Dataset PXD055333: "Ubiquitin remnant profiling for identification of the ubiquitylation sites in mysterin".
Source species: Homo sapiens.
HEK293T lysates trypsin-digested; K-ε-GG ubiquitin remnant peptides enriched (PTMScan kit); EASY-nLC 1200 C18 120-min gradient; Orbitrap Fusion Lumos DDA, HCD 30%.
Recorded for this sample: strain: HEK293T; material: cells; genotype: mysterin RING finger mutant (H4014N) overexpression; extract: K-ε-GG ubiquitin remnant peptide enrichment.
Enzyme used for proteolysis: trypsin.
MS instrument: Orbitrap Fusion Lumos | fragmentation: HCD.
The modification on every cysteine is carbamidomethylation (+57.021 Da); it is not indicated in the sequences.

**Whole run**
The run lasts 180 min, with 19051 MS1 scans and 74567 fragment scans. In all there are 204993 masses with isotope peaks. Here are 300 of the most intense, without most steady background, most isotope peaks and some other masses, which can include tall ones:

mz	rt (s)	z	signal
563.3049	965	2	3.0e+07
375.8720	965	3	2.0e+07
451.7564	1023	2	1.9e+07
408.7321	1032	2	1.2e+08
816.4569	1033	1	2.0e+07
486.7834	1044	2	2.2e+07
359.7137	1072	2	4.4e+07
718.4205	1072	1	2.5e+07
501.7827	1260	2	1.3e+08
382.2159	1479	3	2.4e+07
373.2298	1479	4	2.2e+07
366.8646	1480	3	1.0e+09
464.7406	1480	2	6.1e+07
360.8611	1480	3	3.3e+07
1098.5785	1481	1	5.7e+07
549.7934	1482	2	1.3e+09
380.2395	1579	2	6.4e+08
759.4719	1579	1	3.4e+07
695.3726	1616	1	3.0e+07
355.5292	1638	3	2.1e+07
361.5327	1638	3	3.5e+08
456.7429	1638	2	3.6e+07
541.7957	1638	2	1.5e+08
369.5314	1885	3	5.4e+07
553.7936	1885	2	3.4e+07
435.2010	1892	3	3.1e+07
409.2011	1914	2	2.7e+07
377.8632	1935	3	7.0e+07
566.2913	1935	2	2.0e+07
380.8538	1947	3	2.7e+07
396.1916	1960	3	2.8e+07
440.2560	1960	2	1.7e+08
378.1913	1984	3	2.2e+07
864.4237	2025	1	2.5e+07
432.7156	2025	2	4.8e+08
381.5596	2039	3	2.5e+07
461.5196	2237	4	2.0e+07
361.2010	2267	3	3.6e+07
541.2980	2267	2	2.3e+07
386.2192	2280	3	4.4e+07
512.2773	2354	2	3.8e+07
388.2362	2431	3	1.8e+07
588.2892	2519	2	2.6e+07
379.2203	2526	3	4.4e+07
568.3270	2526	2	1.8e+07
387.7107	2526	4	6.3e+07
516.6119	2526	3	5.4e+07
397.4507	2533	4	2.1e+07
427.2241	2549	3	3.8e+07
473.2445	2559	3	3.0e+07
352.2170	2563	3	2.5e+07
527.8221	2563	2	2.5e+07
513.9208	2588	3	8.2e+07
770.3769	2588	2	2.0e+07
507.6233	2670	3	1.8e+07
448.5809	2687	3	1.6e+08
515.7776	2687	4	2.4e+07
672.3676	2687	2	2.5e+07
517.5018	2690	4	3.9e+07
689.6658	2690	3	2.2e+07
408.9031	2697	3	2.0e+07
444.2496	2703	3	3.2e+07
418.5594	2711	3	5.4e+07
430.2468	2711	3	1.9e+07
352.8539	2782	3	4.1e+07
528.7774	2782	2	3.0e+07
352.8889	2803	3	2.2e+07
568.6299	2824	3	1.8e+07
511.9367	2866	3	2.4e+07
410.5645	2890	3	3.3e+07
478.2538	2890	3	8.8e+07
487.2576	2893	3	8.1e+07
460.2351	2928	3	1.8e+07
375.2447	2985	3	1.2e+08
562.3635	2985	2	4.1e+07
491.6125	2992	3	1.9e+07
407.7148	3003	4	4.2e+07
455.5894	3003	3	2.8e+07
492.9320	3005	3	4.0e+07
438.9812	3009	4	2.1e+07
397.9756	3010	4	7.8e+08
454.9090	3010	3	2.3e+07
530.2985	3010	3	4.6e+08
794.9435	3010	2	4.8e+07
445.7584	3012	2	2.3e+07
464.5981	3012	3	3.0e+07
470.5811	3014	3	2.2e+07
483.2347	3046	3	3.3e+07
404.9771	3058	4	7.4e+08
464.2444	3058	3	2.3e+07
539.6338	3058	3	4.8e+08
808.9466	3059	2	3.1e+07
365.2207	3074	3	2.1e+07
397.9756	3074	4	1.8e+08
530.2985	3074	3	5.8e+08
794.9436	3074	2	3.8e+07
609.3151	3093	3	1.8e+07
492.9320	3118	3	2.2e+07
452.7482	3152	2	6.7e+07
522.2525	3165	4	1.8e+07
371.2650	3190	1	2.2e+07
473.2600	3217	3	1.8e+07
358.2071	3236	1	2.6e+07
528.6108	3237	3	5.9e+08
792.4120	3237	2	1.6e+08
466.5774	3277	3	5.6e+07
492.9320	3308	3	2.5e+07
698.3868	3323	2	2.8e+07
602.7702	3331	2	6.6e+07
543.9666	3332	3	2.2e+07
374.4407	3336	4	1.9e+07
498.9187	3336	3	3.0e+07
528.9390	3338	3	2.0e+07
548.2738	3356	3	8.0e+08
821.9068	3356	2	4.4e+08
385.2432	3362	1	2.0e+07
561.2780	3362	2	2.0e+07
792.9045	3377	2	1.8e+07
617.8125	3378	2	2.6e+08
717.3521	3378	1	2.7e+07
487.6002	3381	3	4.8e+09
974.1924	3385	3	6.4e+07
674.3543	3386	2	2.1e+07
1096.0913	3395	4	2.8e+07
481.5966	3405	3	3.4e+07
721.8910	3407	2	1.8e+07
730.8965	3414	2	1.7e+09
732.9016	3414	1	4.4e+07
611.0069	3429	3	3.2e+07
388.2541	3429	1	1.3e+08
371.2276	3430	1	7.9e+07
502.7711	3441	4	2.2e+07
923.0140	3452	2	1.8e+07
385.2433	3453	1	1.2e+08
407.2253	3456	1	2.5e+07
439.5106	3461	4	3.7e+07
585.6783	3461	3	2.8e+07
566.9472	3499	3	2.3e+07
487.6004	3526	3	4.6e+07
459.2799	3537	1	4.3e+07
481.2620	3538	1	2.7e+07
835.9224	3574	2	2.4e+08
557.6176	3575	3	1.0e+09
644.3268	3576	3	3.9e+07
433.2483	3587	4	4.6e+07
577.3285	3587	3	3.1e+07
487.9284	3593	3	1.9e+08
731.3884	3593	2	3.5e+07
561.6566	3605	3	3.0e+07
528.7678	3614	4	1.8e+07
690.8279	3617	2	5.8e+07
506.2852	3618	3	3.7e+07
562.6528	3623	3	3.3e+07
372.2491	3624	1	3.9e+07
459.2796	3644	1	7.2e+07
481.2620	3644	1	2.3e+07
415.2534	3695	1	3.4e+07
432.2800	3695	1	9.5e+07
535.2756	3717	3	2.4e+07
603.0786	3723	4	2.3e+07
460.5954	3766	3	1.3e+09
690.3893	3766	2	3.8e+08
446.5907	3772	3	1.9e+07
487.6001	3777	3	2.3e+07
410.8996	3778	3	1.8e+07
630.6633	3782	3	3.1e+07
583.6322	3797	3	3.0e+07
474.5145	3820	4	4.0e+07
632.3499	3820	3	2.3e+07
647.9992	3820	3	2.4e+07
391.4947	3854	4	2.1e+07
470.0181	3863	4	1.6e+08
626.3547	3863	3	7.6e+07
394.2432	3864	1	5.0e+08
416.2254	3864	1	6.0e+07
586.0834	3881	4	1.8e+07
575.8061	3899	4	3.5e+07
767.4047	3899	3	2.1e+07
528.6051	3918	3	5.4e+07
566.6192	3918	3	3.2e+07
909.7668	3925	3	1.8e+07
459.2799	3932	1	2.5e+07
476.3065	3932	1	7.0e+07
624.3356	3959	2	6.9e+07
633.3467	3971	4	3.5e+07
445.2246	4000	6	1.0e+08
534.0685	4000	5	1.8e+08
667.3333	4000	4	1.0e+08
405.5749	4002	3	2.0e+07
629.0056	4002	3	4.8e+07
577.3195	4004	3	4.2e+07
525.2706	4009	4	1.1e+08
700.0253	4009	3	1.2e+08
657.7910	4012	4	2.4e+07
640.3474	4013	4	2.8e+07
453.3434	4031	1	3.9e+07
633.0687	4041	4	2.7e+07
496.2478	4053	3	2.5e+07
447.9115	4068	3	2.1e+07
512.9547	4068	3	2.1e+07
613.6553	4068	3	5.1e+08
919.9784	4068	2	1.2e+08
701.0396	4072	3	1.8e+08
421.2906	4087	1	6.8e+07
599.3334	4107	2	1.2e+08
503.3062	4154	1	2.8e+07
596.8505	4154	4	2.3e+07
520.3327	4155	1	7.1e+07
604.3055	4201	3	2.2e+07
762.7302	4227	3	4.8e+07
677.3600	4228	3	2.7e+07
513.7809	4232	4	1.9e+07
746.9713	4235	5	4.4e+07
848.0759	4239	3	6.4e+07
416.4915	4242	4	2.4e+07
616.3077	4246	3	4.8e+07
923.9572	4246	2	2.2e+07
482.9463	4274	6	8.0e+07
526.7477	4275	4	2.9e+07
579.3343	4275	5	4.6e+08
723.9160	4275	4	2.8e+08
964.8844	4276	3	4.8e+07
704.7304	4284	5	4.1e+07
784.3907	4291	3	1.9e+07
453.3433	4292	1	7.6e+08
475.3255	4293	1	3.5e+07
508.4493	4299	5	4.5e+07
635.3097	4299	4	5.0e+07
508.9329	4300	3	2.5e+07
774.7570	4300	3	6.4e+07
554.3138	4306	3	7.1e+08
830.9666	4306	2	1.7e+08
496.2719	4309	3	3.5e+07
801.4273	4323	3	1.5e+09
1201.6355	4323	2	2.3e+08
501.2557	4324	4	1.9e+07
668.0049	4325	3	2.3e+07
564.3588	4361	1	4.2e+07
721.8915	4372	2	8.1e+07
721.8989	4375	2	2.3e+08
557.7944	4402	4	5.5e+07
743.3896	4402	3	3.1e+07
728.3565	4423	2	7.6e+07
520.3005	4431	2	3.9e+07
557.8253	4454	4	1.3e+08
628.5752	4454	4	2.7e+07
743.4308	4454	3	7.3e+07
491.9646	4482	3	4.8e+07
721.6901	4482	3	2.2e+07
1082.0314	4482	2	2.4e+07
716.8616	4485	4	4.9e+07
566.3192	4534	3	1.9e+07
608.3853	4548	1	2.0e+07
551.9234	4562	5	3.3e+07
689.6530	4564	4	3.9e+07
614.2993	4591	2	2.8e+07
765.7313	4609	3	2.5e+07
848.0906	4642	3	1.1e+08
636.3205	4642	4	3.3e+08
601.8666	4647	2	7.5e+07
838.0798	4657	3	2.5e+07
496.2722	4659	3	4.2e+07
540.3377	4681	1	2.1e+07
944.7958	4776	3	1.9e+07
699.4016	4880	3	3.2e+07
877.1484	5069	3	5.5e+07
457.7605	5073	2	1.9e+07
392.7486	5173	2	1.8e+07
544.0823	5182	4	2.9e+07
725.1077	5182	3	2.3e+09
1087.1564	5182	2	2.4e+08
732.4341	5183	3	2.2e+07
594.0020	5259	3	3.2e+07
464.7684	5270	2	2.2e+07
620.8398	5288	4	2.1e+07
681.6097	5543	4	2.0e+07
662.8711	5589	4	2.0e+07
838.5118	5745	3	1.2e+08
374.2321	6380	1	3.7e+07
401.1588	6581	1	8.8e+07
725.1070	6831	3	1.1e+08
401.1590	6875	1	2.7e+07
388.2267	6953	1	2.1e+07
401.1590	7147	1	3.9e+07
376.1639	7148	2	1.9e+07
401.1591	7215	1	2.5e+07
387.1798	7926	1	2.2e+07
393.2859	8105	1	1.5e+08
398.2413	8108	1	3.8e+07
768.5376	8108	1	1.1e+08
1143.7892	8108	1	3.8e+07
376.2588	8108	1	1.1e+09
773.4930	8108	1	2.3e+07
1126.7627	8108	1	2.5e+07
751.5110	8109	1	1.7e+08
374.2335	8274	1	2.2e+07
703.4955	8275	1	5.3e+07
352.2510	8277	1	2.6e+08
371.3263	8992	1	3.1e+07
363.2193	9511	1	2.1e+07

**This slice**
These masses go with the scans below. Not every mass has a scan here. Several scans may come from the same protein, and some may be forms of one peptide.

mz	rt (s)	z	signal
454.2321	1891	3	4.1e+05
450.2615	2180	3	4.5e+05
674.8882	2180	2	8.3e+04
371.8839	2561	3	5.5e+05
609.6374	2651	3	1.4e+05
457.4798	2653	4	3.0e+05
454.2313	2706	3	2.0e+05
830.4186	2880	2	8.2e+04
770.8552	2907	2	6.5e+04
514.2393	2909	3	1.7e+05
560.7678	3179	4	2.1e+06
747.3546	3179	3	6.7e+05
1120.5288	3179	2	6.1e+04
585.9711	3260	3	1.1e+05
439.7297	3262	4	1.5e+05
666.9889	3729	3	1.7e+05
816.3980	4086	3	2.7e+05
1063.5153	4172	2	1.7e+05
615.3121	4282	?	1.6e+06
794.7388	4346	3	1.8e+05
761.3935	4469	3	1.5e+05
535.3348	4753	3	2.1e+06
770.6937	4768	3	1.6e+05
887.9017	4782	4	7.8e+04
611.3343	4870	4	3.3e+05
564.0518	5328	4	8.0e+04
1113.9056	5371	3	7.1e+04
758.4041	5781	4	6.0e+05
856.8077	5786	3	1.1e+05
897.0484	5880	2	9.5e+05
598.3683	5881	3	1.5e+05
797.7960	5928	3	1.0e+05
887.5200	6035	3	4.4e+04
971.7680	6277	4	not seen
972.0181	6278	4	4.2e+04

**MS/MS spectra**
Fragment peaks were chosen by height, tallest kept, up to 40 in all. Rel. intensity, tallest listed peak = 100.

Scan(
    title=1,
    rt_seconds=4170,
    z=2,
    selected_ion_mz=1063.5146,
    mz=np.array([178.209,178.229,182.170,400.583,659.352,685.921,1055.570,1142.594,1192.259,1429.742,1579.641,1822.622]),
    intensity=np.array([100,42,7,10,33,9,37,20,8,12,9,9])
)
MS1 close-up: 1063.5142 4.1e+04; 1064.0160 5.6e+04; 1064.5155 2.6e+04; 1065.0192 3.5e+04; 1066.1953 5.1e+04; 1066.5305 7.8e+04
Matched peaks:
* 659.352 = y(5)
* 1055.570 = y(8) +PGK[GG]
* 1142.594 = y(9) +S
* 1429.742 = y(12) +SSL
Leading candidate: SFTETMSSLSPGK[GG]PWQTK
Assignment confidence: 0.60

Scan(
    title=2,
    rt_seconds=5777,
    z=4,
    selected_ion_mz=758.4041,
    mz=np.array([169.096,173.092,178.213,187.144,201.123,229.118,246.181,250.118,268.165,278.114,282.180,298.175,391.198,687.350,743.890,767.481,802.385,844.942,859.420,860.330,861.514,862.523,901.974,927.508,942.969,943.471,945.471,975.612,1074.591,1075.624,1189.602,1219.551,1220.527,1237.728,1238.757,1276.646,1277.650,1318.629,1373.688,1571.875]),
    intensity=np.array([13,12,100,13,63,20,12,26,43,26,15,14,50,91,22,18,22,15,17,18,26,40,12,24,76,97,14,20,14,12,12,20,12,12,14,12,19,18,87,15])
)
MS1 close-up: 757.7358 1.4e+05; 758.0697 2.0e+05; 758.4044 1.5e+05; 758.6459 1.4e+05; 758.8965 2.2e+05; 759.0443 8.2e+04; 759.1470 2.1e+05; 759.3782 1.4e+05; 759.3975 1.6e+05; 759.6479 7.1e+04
Matched peaks: -
Leading candidate: none found

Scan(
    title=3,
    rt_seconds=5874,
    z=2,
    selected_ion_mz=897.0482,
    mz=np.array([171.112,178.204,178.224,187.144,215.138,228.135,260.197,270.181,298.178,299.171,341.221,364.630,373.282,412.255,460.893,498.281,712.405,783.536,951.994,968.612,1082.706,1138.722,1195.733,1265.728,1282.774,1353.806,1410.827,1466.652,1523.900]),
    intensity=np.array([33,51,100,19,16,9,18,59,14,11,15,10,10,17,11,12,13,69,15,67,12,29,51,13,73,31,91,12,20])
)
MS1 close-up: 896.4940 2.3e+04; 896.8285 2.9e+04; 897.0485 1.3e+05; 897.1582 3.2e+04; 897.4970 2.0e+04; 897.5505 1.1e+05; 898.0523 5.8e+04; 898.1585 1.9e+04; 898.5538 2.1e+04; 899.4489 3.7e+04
Matched peaks:
* 260.197 = y(2) +LK
* 373.282 = y(3) +L
* 783.536 = y(7)
* 968.612 = y(9) +GQ
* 1138.722 = y(11) +GI
* 1195.733 = y(12) +G
* 1282.774 = y(13) +S
* 1353.806 = y(14) +A
* 1410.827 = y(15) +G
* 1523.900 = y(16) +L
* 171.112 = b(2) +VA
* 270.181 = b(3) +V
* 712.405 = b(9)
* 1265.728 = y(13)-NH3
* 228.135 = GGI internal
* 298.178 = PLS internal
* 299.171 = IGQ internal
* 341.221 = AVLG internal
Leading candidate: VAVLGASGGIGQPLSLLLK
Assignment confidence: 0.99

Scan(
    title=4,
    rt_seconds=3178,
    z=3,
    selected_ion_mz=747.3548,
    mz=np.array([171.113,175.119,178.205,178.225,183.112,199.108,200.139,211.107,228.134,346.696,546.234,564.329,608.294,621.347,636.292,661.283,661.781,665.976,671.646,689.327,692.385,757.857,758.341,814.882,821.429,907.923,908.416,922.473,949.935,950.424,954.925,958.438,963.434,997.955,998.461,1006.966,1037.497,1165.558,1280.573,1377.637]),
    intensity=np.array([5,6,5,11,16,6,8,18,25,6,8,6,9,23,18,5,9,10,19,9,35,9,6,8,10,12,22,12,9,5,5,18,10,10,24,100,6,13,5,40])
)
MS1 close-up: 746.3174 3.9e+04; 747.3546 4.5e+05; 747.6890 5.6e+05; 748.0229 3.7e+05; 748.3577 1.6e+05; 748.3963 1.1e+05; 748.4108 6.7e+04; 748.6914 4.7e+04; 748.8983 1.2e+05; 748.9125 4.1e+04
Matched peaks:
* 175.119 = y(1) +R
* 564.329 = y(3) +FK[GG]
* 621.347 = y(4) +G
* 692.385 = y(5) +A
* 346.696 = y(5)++
* 821.429 = y(6) +E
* 922.473 = y(7) +T
* 1037.497 = y(8) +D
* 1165.558 = y(9) +Q
* 1280.573 = y(10) +D
* 1377.637 = y(11) +P
* 689.327 = y(11)++
* 757.857 = y(12)++ +H
* 814.882 = y(13)++ +N
* 907.923 = y(14)++ +W
* 958.438 = y(15)++ +T
* 1006.966 = y(16)++ +P
* 671.646 = y(16)+++
* 228.134 = b(2) +LN
* 949.935 = y(15)-NH3++
* 997.955 = y(16)-H2O++
* 998.461 = y(16)-NH3++
* 211.107 = b(2)-NH3
* 200.139 = a(2)
* 171.113 = PT-CO internal
* 199.108 = PT internal
* 636.292 = PTWNH internal
Leading candidate: LNPTWNHPDQDTEAGFK[GG]R
Assignment confidence: 0.99

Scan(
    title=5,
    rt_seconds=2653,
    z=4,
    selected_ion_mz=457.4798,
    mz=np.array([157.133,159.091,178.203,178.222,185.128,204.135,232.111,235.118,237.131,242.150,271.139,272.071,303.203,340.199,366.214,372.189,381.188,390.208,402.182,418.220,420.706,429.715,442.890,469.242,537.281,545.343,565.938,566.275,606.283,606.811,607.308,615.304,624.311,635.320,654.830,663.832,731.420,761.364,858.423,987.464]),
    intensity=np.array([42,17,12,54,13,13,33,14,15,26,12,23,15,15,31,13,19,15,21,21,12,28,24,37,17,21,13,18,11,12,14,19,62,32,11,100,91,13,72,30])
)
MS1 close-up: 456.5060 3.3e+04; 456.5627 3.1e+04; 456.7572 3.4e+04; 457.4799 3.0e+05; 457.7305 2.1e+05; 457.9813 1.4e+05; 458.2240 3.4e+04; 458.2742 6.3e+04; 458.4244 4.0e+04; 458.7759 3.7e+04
Matched peaks:
* 390.208 = y(3) +QSR
* 537.281 = y(4) +F
* 624.311 = y(5) +S
* 761.364 = y(6) +H
* 381.188 = y(6)++
* 858.423 = y(7) +P
* 429.715 = y(7)++
* 987.464 = y(8) +E
* 615.304 = y(9)++ +K[GG]
* 663.832 = y(10)++ +P
* 442.890 = y(10)+++
* 242.150 = b(2) +IQ
* 402.182 = b(3) +C
* 420.706 = y(7)-H2O++
* 654.830 = y(10)-H2O++
* 235.118 = PH internal
* 340.199 = PK[GG] internal
* 372.189 = K[GG]E internal
* 469.242 = PK[GG]E internal
Leading candidate: IQCVPK[GG]EPHSFQSR
Assignment confidence: 0.99

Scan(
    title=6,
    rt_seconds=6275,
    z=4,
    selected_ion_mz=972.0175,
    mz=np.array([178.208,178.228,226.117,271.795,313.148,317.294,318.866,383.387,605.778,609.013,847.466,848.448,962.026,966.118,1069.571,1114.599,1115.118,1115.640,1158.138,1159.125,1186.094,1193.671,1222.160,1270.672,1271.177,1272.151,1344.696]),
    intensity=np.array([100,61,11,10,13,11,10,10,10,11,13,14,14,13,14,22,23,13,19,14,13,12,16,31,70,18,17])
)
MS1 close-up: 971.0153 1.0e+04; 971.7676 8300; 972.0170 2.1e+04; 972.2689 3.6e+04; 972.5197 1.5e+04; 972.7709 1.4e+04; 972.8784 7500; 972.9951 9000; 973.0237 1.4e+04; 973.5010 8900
Matched peaks:
* 1114.599 = y(20)++
* 1158.138 = y(21)++ +S
* 1222.160 = y(22)++ +Q
* 1270.672 = y(23)++ +P
* 847.466 = y(23)+++
* 1344.696 = b(10)
* 313.148 = PQS internal
* 1271.177 = y(23)++ M+1
Leading candidate: WLK[GG]QNVQGLYPQSPLLSTIAEFALKEEPVDVEK selected as M+1
Assignment confidence: 0.55

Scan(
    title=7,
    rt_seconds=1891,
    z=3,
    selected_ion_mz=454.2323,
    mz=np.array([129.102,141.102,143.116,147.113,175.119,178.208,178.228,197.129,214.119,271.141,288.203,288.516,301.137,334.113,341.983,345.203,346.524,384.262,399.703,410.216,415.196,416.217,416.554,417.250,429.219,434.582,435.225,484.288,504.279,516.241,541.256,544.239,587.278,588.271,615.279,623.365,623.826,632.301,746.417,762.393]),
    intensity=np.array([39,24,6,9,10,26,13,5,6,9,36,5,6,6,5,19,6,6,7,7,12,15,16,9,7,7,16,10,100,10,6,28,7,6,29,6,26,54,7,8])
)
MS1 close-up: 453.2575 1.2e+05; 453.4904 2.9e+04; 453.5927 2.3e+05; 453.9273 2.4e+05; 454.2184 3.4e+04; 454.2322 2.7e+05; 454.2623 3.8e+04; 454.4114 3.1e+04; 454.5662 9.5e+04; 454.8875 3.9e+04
Matched peaks:
* 175.119 = y(1) +R
* 288.203 = y(2) +L
* 417.250 = y(3) +E
* 504.279 = y(4) +S
* 746.417 = y(5) +K[GG]
* 415.196 = b(3) +REE
* 544.239 = b(4) +E
* 615.279 = b(5) +A
* 516.241 = a(4)
* 587.278 = a(5)
Leading candidate: REEEAK[GG]SELR
Assignment confidence: 0.99

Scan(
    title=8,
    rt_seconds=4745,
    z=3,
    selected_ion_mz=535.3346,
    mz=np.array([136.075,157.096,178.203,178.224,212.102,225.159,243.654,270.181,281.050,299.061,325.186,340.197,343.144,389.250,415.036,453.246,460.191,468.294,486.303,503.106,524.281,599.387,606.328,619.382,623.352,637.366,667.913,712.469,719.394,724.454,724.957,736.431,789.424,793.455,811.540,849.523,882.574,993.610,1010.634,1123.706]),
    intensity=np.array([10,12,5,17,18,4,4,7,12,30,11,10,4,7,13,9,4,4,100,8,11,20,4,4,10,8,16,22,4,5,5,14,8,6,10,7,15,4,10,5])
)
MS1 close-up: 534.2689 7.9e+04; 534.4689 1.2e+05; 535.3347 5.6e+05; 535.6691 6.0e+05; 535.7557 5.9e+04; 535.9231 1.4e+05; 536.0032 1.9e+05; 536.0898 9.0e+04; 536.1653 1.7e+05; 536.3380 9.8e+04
Matched peaks: -
Leading candidate: none found

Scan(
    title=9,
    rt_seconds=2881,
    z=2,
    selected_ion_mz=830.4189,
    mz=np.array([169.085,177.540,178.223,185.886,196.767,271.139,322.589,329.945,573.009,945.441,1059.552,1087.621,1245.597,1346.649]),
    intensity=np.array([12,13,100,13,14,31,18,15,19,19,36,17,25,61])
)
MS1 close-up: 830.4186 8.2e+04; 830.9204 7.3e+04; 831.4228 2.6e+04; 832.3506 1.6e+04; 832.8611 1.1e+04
Matched peaks:
* 1059.552 = y(10)
* 1245.597 = y(12) +DA
* 1346.649 = y(13) +T
Leading candidate: AK[GG]TDAGGEDAILQTR
Assignment confidence: 0.60

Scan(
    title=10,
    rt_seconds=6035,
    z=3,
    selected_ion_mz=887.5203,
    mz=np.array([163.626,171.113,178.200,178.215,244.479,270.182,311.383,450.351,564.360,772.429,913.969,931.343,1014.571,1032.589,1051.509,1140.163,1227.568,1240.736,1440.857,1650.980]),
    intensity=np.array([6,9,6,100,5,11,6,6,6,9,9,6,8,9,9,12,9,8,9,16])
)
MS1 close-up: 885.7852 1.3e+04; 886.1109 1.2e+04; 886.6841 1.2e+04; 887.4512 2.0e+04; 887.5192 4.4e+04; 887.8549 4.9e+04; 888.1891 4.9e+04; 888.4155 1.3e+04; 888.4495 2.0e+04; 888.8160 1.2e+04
Relative to scan 3, the neutral mass is about 867.46 Da heavier. The peaks in common include that scan's b(2) and b(3). Shifted by that mass: that scan's y(3) to 1240.736 (y(10) here), y(7) to 1650.980 (y(14) here).
Matched peaks:
* 772.429 = y(7)
* 1014.571 = y(8) +K[GG]
* 1240.736 = y(10) +LL
* 1440.857 = y(12) +SL
* 1650.980 = y(14) +PL
* 171.113 = b(2) +VA
* 270.182 = b(3) +V
Leading candidate: VAVLGASGGIGQPLSLLLK[GG]NSPLVSR
Assignment confidence: 0.90

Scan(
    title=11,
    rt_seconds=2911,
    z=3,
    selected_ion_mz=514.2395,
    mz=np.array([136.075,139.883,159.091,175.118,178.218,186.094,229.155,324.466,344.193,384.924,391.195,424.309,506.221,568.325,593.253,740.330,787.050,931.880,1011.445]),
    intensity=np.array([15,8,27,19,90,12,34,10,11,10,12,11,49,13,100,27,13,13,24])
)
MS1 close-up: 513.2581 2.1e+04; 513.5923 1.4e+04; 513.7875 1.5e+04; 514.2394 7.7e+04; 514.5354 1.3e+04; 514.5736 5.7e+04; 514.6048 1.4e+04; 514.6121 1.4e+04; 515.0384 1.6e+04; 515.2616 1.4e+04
Matched peaks:
* 175.118 = y(1) +R
* 391.195 = y(3) +SE
* 506.221 = y(4) +D
* 593.253 = y(5) +S
* 740.330 = y(6) +F
* 1011.445 = y(9) +PSS
* 344.193 = TK[GG] internal
* 159.091 = imm W
Leading candidate: WTK[GG]PSSFSDSER
Assignment confidence: 0.99

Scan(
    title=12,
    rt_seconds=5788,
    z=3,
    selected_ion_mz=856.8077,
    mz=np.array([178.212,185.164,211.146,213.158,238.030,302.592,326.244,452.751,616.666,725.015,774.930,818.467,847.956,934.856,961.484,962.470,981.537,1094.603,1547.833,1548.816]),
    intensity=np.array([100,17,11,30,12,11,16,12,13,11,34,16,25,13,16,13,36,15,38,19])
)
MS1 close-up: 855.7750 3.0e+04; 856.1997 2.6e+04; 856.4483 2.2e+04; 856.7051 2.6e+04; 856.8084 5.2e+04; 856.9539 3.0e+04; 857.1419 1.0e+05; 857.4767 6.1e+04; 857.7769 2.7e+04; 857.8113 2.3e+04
Matched peaks:
* 818.467 = y(7)
* 981.537 = y(8) +Y
* 1094.603 = y(9) +I
* 1547.833 = y(13)
* 847.956 = y(14)++ +F
* 213.158 = b(2) +VL
* 326.244 = b(3) +L
* 185.164 = a(2)
Leading candidate: VLLYSLGGAFPIENIYSATK[GG]IGK
Assignment confidence: 0.85

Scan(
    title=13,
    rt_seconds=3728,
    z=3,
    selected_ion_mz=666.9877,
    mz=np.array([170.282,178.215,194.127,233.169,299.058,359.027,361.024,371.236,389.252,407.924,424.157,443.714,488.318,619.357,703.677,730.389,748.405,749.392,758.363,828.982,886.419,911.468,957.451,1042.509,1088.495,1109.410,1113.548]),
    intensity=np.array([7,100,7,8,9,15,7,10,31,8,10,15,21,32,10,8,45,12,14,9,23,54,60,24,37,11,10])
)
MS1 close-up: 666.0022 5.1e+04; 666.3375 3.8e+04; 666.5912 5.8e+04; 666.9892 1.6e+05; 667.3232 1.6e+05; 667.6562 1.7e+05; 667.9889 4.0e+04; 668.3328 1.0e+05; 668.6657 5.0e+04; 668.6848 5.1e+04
Matched peaks:
* 389.252 = y(2) +K[GG]K
* 488.318 = y(3) +V
* 619.357 = y(4) +M
* 748.405 = y(5) +E
* 911.468 = y(6) +Y
* 1042.509 = y(7) +M
* 1113.548 = y(8) +A
* 371.236 = b(3) +KLE
* 758.363 = b(6) +EEE
* 886.419 = b(7) +Q
* 443.714 = b(7)++
* 957.451 = b(8) +A
* 1088.495 = b(9) +M
* 730.389 = y(5)-H2O
* 424.157 = MYE internal
Leading candidate: KLEEEEQAMYEMVK[GG]K
Assignment confidence: 0.95

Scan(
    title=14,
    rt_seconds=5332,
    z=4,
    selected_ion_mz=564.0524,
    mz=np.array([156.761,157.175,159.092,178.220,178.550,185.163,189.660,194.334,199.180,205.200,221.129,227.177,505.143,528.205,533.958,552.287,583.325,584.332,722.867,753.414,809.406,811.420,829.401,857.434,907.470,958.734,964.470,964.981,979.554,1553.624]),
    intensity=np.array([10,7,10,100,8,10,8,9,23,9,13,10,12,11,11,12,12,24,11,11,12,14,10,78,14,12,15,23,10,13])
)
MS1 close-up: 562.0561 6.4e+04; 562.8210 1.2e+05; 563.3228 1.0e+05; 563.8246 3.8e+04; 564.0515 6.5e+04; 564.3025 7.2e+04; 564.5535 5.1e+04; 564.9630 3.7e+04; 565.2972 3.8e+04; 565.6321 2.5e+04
Matched peaks:
* 552.287 = y(4)
* 857.434 = y(13)++
* 964.470 = y(15)++ +DV
* 227.177 = b(2) +IL
* 199.180 = a(2)
Leading candidate: ILVDVPFDRFDAAK[GG]FVMR
Assignment confidence: 0.60

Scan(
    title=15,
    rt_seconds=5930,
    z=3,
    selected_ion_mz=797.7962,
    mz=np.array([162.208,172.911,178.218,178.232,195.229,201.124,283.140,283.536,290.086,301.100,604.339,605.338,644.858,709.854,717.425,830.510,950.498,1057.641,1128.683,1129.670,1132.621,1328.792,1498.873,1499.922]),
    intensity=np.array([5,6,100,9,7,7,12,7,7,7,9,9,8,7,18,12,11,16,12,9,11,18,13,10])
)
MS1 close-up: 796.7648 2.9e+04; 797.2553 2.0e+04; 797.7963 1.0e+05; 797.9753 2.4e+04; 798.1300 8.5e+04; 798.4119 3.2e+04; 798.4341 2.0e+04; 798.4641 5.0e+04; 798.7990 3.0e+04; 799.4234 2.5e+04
Matched peaks:
* 604.339 = y(5)
* 717.425 = y(6) +L
* 830.510 = y(7) +L
* 1057.641 = y(9) +NL
* 1128.683 = y(10) +A
* 1328.792 = y(12) +SL
* 1498.873 = y(14) +GI
* 283.140 = b(3) +GPQ
* 950.498 = b(10)
* 201.124 = y(2)-NH3
* 1132.621 = b(12)-H2O
Leading candidate: GPQLAAQNLGISLANLLLSK[GG]GAK
Assignment confidence: 0.90

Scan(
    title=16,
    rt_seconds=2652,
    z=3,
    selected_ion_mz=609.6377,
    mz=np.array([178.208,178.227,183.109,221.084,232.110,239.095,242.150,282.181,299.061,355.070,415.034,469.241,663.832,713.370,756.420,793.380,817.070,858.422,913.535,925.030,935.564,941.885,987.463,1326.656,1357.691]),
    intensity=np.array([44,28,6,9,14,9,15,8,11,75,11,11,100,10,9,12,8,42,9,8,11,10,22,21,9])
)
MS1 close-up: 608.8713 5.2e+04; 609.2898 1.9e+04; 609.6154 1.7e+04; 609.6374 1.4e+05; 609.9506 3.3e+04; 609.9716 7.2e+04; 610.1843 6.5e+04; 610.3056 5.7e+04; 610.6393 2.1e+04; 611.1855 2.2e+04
Same neutral mass as scan 5, at another charge and at about the same time. Recurring here: that scan's b(2), y(7), y(8) and y(10)++.
Matched peaks:
* 858.422 = y(7)
* 987.463 = y(8) +E
* 1326.656 = y(10) +PK[GG]
* 663.832 = y(10)++
* 713.370 = y(11)++ +V
* 793.380 = y(12)++ +C
* 242.150 = b(2) +IQ
* 469.241 = PK[GG]E internal
Leading candidate: IQCVPK[GG]EPHSFQSR
Assignment confidence: 0.90

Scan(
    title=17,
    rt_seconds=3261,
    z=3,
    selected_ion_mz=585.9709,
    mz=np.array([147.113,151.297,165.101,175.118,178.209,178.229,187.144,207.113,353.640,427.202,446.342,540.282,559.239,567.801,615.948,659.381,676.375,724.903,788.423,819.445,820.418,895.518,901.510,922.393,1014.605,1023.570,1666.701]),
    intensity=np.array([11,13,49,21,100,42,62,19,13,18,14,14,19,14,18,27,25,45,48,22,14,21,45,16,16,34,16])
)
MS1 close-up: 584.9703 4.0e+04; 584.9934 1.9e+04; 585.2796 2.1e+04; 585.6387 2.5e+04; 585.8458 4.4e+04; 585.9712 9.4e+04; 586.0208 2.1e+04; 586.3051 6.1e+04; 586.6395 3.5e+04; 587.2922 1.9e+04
Matched peaks:
* 175.118 = y(1) +R
* 427.202 = y(3) +HD
* 540.282 = y(4) +I
* 895.518 = y(6) +K[GG]I
* 1023.570 = y(8) +GA
* 676.375 = y(11)++ +SIQ
* 724.903 = y(12)++ +P
* 567.801 = y(9)-NH3++
Leading candidate: FCPSIQGAK[GG]IIHDR
Assignment confidence: 0.99

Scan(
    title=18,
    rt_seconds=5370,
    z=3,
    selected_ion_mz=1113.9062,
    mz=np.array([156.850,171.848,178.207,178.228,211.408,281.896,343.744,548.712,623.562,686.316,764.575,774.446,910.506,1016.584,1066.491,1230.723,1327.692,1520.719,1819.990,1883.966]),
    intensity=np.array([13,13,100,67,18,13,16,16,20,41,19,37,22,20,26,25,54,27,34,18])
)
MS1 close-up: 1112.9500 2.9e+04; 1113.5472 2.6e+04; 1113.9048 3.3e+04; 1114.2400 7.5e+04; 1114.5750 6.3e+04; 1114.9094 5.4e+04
Matched peaks:
* 774.446 = y(8)
* 1016.584 = y(9) +K[GG]
* 1230.723 = y(11) +TL
* 1819.990 = y(16)
* 910.506 = y(16)++
* 1327.692 = y(25)++
* 686.316 = b(6)
* 1066.491 = b(9) +PPW
* 1520.719 = b(15)
Leading candidate: APPYQEPPWGGPATAPYSLETLK[GG]GGTILGTR
Assignment confidence: 0.60

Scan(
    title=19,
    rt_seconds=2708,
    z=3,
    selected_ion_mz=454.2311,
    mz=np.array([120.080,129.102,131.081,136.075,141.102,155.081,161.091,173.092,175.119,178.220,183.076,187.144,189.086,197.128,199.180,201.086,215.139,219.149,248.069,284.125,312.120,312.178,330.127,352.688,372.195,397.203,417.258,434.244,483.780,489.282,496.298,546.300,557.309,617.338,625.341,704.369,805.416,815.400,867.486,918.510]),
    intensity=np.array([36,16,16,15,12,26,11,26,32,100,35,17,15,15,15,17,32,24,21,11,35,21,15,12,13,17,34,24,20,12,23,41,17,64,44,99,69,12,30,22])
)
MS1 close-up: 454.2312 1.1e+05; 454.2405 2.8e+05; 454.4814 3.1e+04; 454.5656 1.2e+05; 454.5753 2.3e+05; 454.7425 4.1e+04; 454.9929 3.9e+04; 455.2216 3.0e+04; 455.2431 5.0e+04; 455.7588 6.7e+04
Matched peaks:
* 175.119 = y(1) +R
* 312.178 = y(2) +H
* 496.298 = y(4) +AL
* 625.341 = y(5) +E
* 867.486 = y(6) +K[GG]
* 434.244 = y(6)++
* 483.780 = y(7)++ +V
* 557.309 = y(8)++ +F
* 248.069 = b(2) +SC
* 489.282 = FVK[GG] internal
* 120.080 = imm F
Leading candidate: SCFVK[GG]EALHR
Assignment confidence: 0.99

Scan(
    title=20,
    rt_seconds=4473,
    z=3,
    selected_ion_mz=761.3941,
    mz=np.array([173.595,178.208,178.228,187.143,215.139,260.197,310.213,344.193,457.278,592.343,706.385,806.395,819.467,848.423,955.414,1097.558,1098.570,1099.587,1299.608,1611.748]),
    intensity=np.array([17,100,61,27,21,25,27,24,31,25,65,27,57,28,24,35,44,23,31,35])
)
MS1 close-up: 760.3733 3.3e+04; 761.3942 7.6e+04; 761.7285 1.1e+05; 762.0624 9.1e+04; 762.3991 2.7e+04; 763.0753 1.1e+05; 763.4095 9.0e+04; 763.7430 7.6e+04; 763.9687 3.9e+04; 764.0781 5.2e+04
Matched peaks:
* 260.197 = y(2) +IK
* 592.343 = y(5) +ANF
* 706.385 = y(6) +N
* 819.467 = y(7) +I
* 1097.558 = y(9) +DY
* 1299.608 = y(11) +DS
* 1611.748 = y(14) +PSQ
* 806.395 = y(14)++
* 215.139 = b(2) +LT
* 1098.570 = b(9)
* 310.213 = b(3)-H2O
* 187.143 = a(2)
* 344.193 = K[GG]T internal
* 457.278 = TLK[GG] internal
Leading candidate: LTLK[GG]TPSQDSDYINANFIK
Assignment confidence: 0.99

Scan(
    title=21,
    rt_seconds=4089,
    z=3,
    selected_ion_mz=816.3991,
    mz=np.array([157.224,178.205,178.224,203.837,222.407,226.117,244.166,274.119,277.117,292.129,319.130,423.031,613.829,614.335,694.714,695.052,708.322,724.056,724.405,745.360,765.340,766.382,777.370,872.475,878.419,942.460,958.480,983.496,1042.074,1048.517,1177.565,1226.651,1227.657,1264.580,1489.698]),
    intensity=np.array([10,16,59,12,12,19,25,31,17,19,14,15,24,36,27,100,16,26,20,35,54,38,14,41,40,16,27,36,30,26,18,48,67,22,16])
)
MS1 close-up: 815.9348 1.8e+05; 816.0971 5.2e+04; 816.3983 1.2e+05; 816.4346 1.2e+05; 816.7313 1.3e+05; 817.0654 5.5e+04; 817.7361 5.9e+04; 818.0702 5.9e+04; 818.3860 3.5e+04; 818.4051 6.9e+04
Matched peaks:
* 708.322 = y(5)
* 765.340 = y(6) +G
* 878.419 = y(7) +L
* 1048.517 = y(9) +GL
* 1177.565 = y(10) +E
* 1264.580 = y(11) +S
* 1489.698 = y(13) +PQ
* 745.360 = y(13)++
* 958.480 = b(8)
Leading candidate: GQVK[GG]NPGYPQSEGLLGECMIR
Assignment confidence: 0.90

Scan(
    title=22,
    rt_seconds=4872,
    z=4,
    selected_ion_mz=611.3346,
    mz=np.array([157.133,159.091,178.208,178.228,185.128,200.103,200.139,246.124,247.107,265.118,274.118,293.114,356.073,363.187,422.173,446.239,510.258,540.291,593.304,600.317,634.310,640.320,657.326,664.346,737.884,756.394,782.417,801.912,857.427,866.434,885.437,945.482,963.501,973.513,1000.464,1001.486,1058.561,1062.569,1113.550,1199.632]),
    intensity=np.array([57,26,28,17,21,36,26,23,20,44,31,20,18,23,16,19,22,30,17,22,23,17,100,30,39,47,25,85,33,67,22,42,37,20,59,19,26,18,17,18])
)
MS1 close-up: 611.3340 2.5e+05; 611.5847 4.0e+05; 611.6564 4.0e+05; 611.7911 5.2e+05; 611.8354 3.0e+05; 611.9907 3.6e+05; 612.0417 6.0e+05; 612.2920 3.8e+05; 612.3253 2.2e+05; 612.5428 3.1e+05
Matched peaks:
* 540.291 = y(5)
* 782.417 = y(7) +EI
* 945.482 = y(8) +Y
* 1058.561 = y(9) +L
* 600.317 = y(14)+++
* 973.513 = y(15)++ +F
* 185.128 = b(2) +AI
* 756.394 = b(7)-NH3
* 157.133 = a(2)
Leading candidate: AIAQLFEK[GG]QLQLYEIHGAQK
Assignment confidence: 0.90

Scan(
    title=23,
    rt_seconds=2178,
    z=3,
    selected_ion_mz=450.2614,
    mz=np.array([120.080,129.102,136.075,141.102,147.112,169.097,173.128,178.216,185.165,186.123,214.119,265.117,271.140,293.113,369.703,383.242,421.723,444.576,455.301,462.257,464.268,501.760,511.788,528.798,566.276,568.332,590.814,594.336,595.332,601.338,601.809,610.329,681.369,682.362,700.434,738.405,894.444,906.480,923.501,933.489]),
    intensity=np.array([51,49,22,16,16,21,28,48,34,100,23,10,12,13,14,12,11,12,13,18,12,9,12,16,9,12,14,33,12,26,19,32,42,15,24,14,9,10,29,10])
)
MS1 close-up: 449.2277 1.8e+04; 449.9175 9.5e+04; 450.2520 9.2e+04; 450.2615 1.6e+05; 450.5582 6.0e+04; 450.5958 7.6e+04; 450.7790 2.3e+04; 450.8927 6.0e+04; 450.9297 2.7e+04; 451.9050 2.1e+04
Matched peaks:
* 147.112 = y(1) +K
* 383.242 = y(3) +HV
* 594.336 = y(5) +PN
* 681.369 = y(6) +S
* 923.501 = y(7) +K[GG]
* 462.257 = y(7)++
* 511.788 = y(8)++ +V
* 568.332 = y(9)++ +L
* 214.119 = b(2) +NV
* 129.102 = y(1)-H2O
* 906.480 = y(7)-NH3
* 738.405 = b(6)-NH3
* 186.123 = a(2)
* 455.301 = LVK[GG] internal
Leading candidate: NVLVK[GG]SPNHVK
Assignment confidence: 0.99

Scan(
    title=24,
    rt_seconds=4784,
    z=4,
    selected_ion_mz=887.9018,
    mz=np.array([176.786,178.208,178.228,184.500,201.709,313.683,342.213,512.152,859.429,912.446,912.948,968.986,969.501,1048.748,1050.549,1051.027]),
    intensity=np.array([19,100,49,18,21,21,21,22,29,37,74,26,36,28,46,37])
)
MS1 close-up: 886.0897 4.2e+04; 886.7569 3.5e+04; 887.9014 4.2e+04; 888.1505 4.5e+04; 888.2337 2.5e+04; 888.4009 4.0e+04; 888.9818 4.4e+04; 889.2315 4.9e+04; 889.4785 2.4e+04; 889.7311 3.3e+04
Matched peaks:
* 1050.549 = y(8)
* 912.446 = y(15)++
* 968.986 = y(16)++ +L
* 912.948 = y(15)++ M+1
Leading candidate: ASGPDGECDSNGPGFYLYDLGSTHGTFLNK[GG]TR selected as M+1
Assignment confidence: 0.50
Other contenders: ASGPDGECDSNGPGFYLYDLGSTHGTFLN[Deamidated]K[GG]TR, 0.05
The extra dalton could be deamidation or an isotope peak.

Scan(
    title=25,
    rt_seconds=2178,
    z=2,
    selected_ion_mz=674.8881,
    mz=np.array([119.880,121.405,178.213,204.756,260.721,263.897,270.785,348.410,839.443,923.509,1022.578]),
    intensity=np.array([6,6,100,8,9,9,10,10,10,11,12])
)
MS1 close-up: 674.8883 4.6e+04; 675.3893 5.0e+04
Matched peaks:
* 923.509 = y(7)
* 1022.578 = y(8) +V
Leading candidate: NVLVK[GG]SPNHVK
Assignment confidence: 0.55
Other contenders: NVLVKSPNHVK[GG], 0.05
Same sequence; the site is what is uncertain.

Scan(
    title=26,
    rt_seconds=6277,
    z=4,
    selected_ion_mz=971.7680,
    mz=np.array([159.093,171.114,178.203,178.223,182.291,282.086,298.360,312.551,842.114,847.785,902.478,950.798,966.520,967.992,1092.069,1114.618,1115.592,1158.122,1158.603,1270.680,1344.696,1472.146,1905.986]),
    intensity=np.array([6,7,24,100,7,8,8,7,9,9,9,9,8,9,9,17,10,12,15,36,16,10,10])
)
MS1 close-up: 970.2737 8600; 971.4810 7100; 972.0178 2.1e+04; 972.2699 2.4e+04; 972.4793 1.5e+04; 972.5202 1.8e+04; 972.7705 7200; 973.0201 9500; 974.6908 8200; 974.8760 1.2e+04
Matched peaks:
* 1114.618 = y(20)++
* 1158.122 = y(21)++ +S
* 1270.680 = y(23)++ +PQ
* 1344.696 = b(10)
* 159.093 = imm W
Leading candidate: WLK[GG]QNVQGLYPQSPLLSTIAEFALKEEPVDVEK
Assignment confidence: 0.60

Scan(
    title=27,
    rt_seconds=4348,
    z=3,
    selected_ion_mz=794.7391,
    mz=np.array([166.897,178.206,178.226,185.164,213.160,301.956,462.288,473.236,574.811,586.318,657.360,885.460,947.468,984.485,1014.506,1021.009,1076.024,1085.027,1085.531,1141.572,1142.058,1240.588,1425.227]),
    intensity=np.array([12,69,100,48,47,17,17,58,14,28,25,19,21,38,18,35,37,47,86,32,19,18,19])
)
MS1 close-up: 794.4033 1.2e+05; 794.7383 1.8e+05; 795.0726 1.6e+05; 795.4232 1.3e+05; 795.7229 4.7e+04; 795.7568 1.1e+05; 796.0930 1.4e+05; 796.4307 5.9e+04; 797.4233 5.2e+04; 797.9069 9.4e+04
Matched peaks: -
Leading candidate: not identified

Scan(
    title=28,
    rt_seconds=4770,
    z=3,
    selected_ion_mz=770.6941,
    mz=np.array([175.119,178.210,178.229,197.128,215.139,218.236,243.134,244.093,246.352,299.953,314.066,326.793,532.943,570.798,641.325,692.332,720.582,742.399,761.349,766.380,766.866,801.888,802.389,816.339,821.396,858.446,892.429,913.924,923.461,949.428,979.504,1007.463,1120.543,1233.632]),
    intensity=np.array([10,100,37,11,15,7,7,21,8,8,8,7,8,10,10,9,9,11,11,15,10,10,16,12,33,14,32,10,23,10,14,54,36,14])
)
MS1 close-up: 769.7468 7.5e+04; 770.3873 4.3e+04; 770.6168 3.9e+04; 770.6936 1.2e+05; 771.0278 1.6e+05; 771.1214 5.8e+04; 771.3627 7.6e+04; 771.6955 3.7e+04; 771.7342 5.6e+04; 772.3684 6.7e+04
Matched peaks:
* 175.119 = y(1) +R
* 821.396 = y(6)
* 892.429 = y(7) +A
* 1007.463 = y(8) +D
* 1120.543 = y(9) +L
* 1233.632 = y(10) +L
* 243.134 = b(2) +EL
* 816.339 = b(8)-H2O
* 215.139 = a(2)
* 244.093 = GGE internal
Leading candidate: ELGGESNFGDALLDAGESMK[GG]R
Assignment confidence: 0.90

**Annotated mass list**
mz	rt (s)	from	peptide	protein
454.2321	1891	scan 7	REEEAK[GG]SELR	EIF2B4
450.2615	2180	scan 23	NVLVK[GG]SPNHVK	ERBB2 (or a close relative)
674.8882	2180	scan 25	NVLVK[GG]SPNHVK (uncertain)	ERBB2 (or a close relative), if the peptide is right
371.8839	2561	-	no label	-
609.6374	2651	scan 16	IQCVPK[GG]EPHSFQSR	MYG1
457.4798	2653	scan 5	IQCVPK[GG]EPHSFQSR	MYG1
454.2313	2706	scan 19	SCFVK[GG]EALHR	ZYG11A
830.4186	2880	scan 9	AK[GG]TDAGGEDAILQTR (uncertain)	ATG3, if the peptide is right
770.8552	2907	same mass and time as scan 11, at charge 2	WTK[GG]PSSFSDSER	LEMD2
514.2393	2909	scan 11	WTK[GG]PSSFSDSER	LEMD2
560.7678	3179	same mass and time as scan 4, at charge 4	LNPTWNHPDQDTEAGFK[GG]R	MYG1
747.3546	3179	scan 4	LNPTWNHPDQDTEAGFK[GG]R	MYG1
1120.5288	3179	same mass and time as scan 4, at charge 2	LNPTWNHPDQDTEAGFK[GG]R	MYG1
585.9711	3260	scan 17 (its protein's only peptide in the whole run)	FCPSIQGAK[GG]IIHDR	FBXO30 (rests on one peptide)
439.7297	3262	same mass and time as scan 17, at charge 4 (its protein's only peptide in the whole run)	FCPSIQGAK[GG]IIHDR	FBXO30 (rests on one peptide)
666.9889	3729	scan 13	KLEEEEQAMYEMVK[GG]K	LEMD2
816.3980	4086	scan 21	GQVK[GG]NPGYPQSEGLLGECMIR	SH3GL1
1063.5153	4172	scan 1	SFTETMSSLSPGK[GG]PWQTK (uncertain)	MYG1, if the peptide is right
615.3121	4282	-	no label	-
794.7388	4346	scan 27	no label	-
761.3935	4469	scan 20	LTLK[GG]TPSQDSDYINANFIK	PTPN12
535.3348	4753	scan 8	no label	-
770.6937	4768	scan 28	ELGGESNFGDALLDAGESMK[GG]R	SH3GL1
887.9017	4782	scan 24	ASGPDGECDSNGPGFYLYDLGSTHGTFLNK[GG]TR selected as M+1 (uncertain)	SLC4A1AP, if the peptide is right
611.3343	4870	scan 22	AIAQLFEK[GG]QLQLYEIHGAQK	PTPN12
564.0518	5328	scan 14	ILVDVPFDRFDAAK[GG]FVMR (uncertain)	ZYG11A, if the peptide is right
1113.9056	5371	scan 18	APPYQEPPWGGPATAPYSLETLK[GG]GGTILGTR (uncertain)	SLC4A1AP, if the peptide is right
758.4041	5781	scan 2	no label	-
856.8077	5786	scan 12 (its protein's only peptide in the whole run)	VLLYSLGGAFPIENIYSATK[GG]IGK	EYA4 (rests on one peptide)
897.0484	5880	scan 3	VAVLGASGGIGQPLSLLLK	MDH2
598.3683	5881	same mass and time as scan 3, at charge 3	VAVLGASGGIGQPLSLLLK	MDH2
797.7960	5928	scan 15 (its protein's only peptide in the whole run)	GPQLAAQNLGISLANLLLSK[GG]GAK	HMBS (rests on one peptide)
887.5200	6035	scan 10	VAVLGASGGIGQPLSLLLK[GG]NSPLVSR	MDH2
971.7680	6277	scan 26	WLK[GG]QNVQGLYPQSPLLSTIAEFALKEEPVDVEK (uncertain)	HERC2 (or a close relative), if the peptide is right
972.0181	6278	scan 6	WLK[GG]QNVQGLYPQSPLLSTIAEFALKEEPVDVEK selected as M+1 (uncertain)	HERC2 (or a close relative), if the peptide is right

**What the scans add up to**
- Scans 3 and 10: 2 peptides of Malate dehydrogenase, mitochondrial (MDH2, P40926). These scans cover residues 27-52 of its 338 residues.
- Scans 4, 5 and 16: 2 peptides of MYG1 exonuclease (MYG1, Q9HB07). These scans cover residues 202-219 and 303-316 of its 376 residues. Scan 1 may belong here too.
- Scans 11 and 13: 2 peptides of LEM domain-containing protein 2 (LEMD2, Q8NC56). These scans cover residues 403-417 and 492-503 of its 503 residues.
- Scans 20 and 22: 2 peptides of Tyrosine-protein phosphatase non-receptor type 12 (PTPN12, Q05209). These scans cover residues 77-95 and 289-308 of its 780 residues.
- Scans 21 and 28: 2 peptides of Endophilin-A2 (SH3GL1, Q99961). These scans cover residues 79-99 and 103-123 of its 368 residues.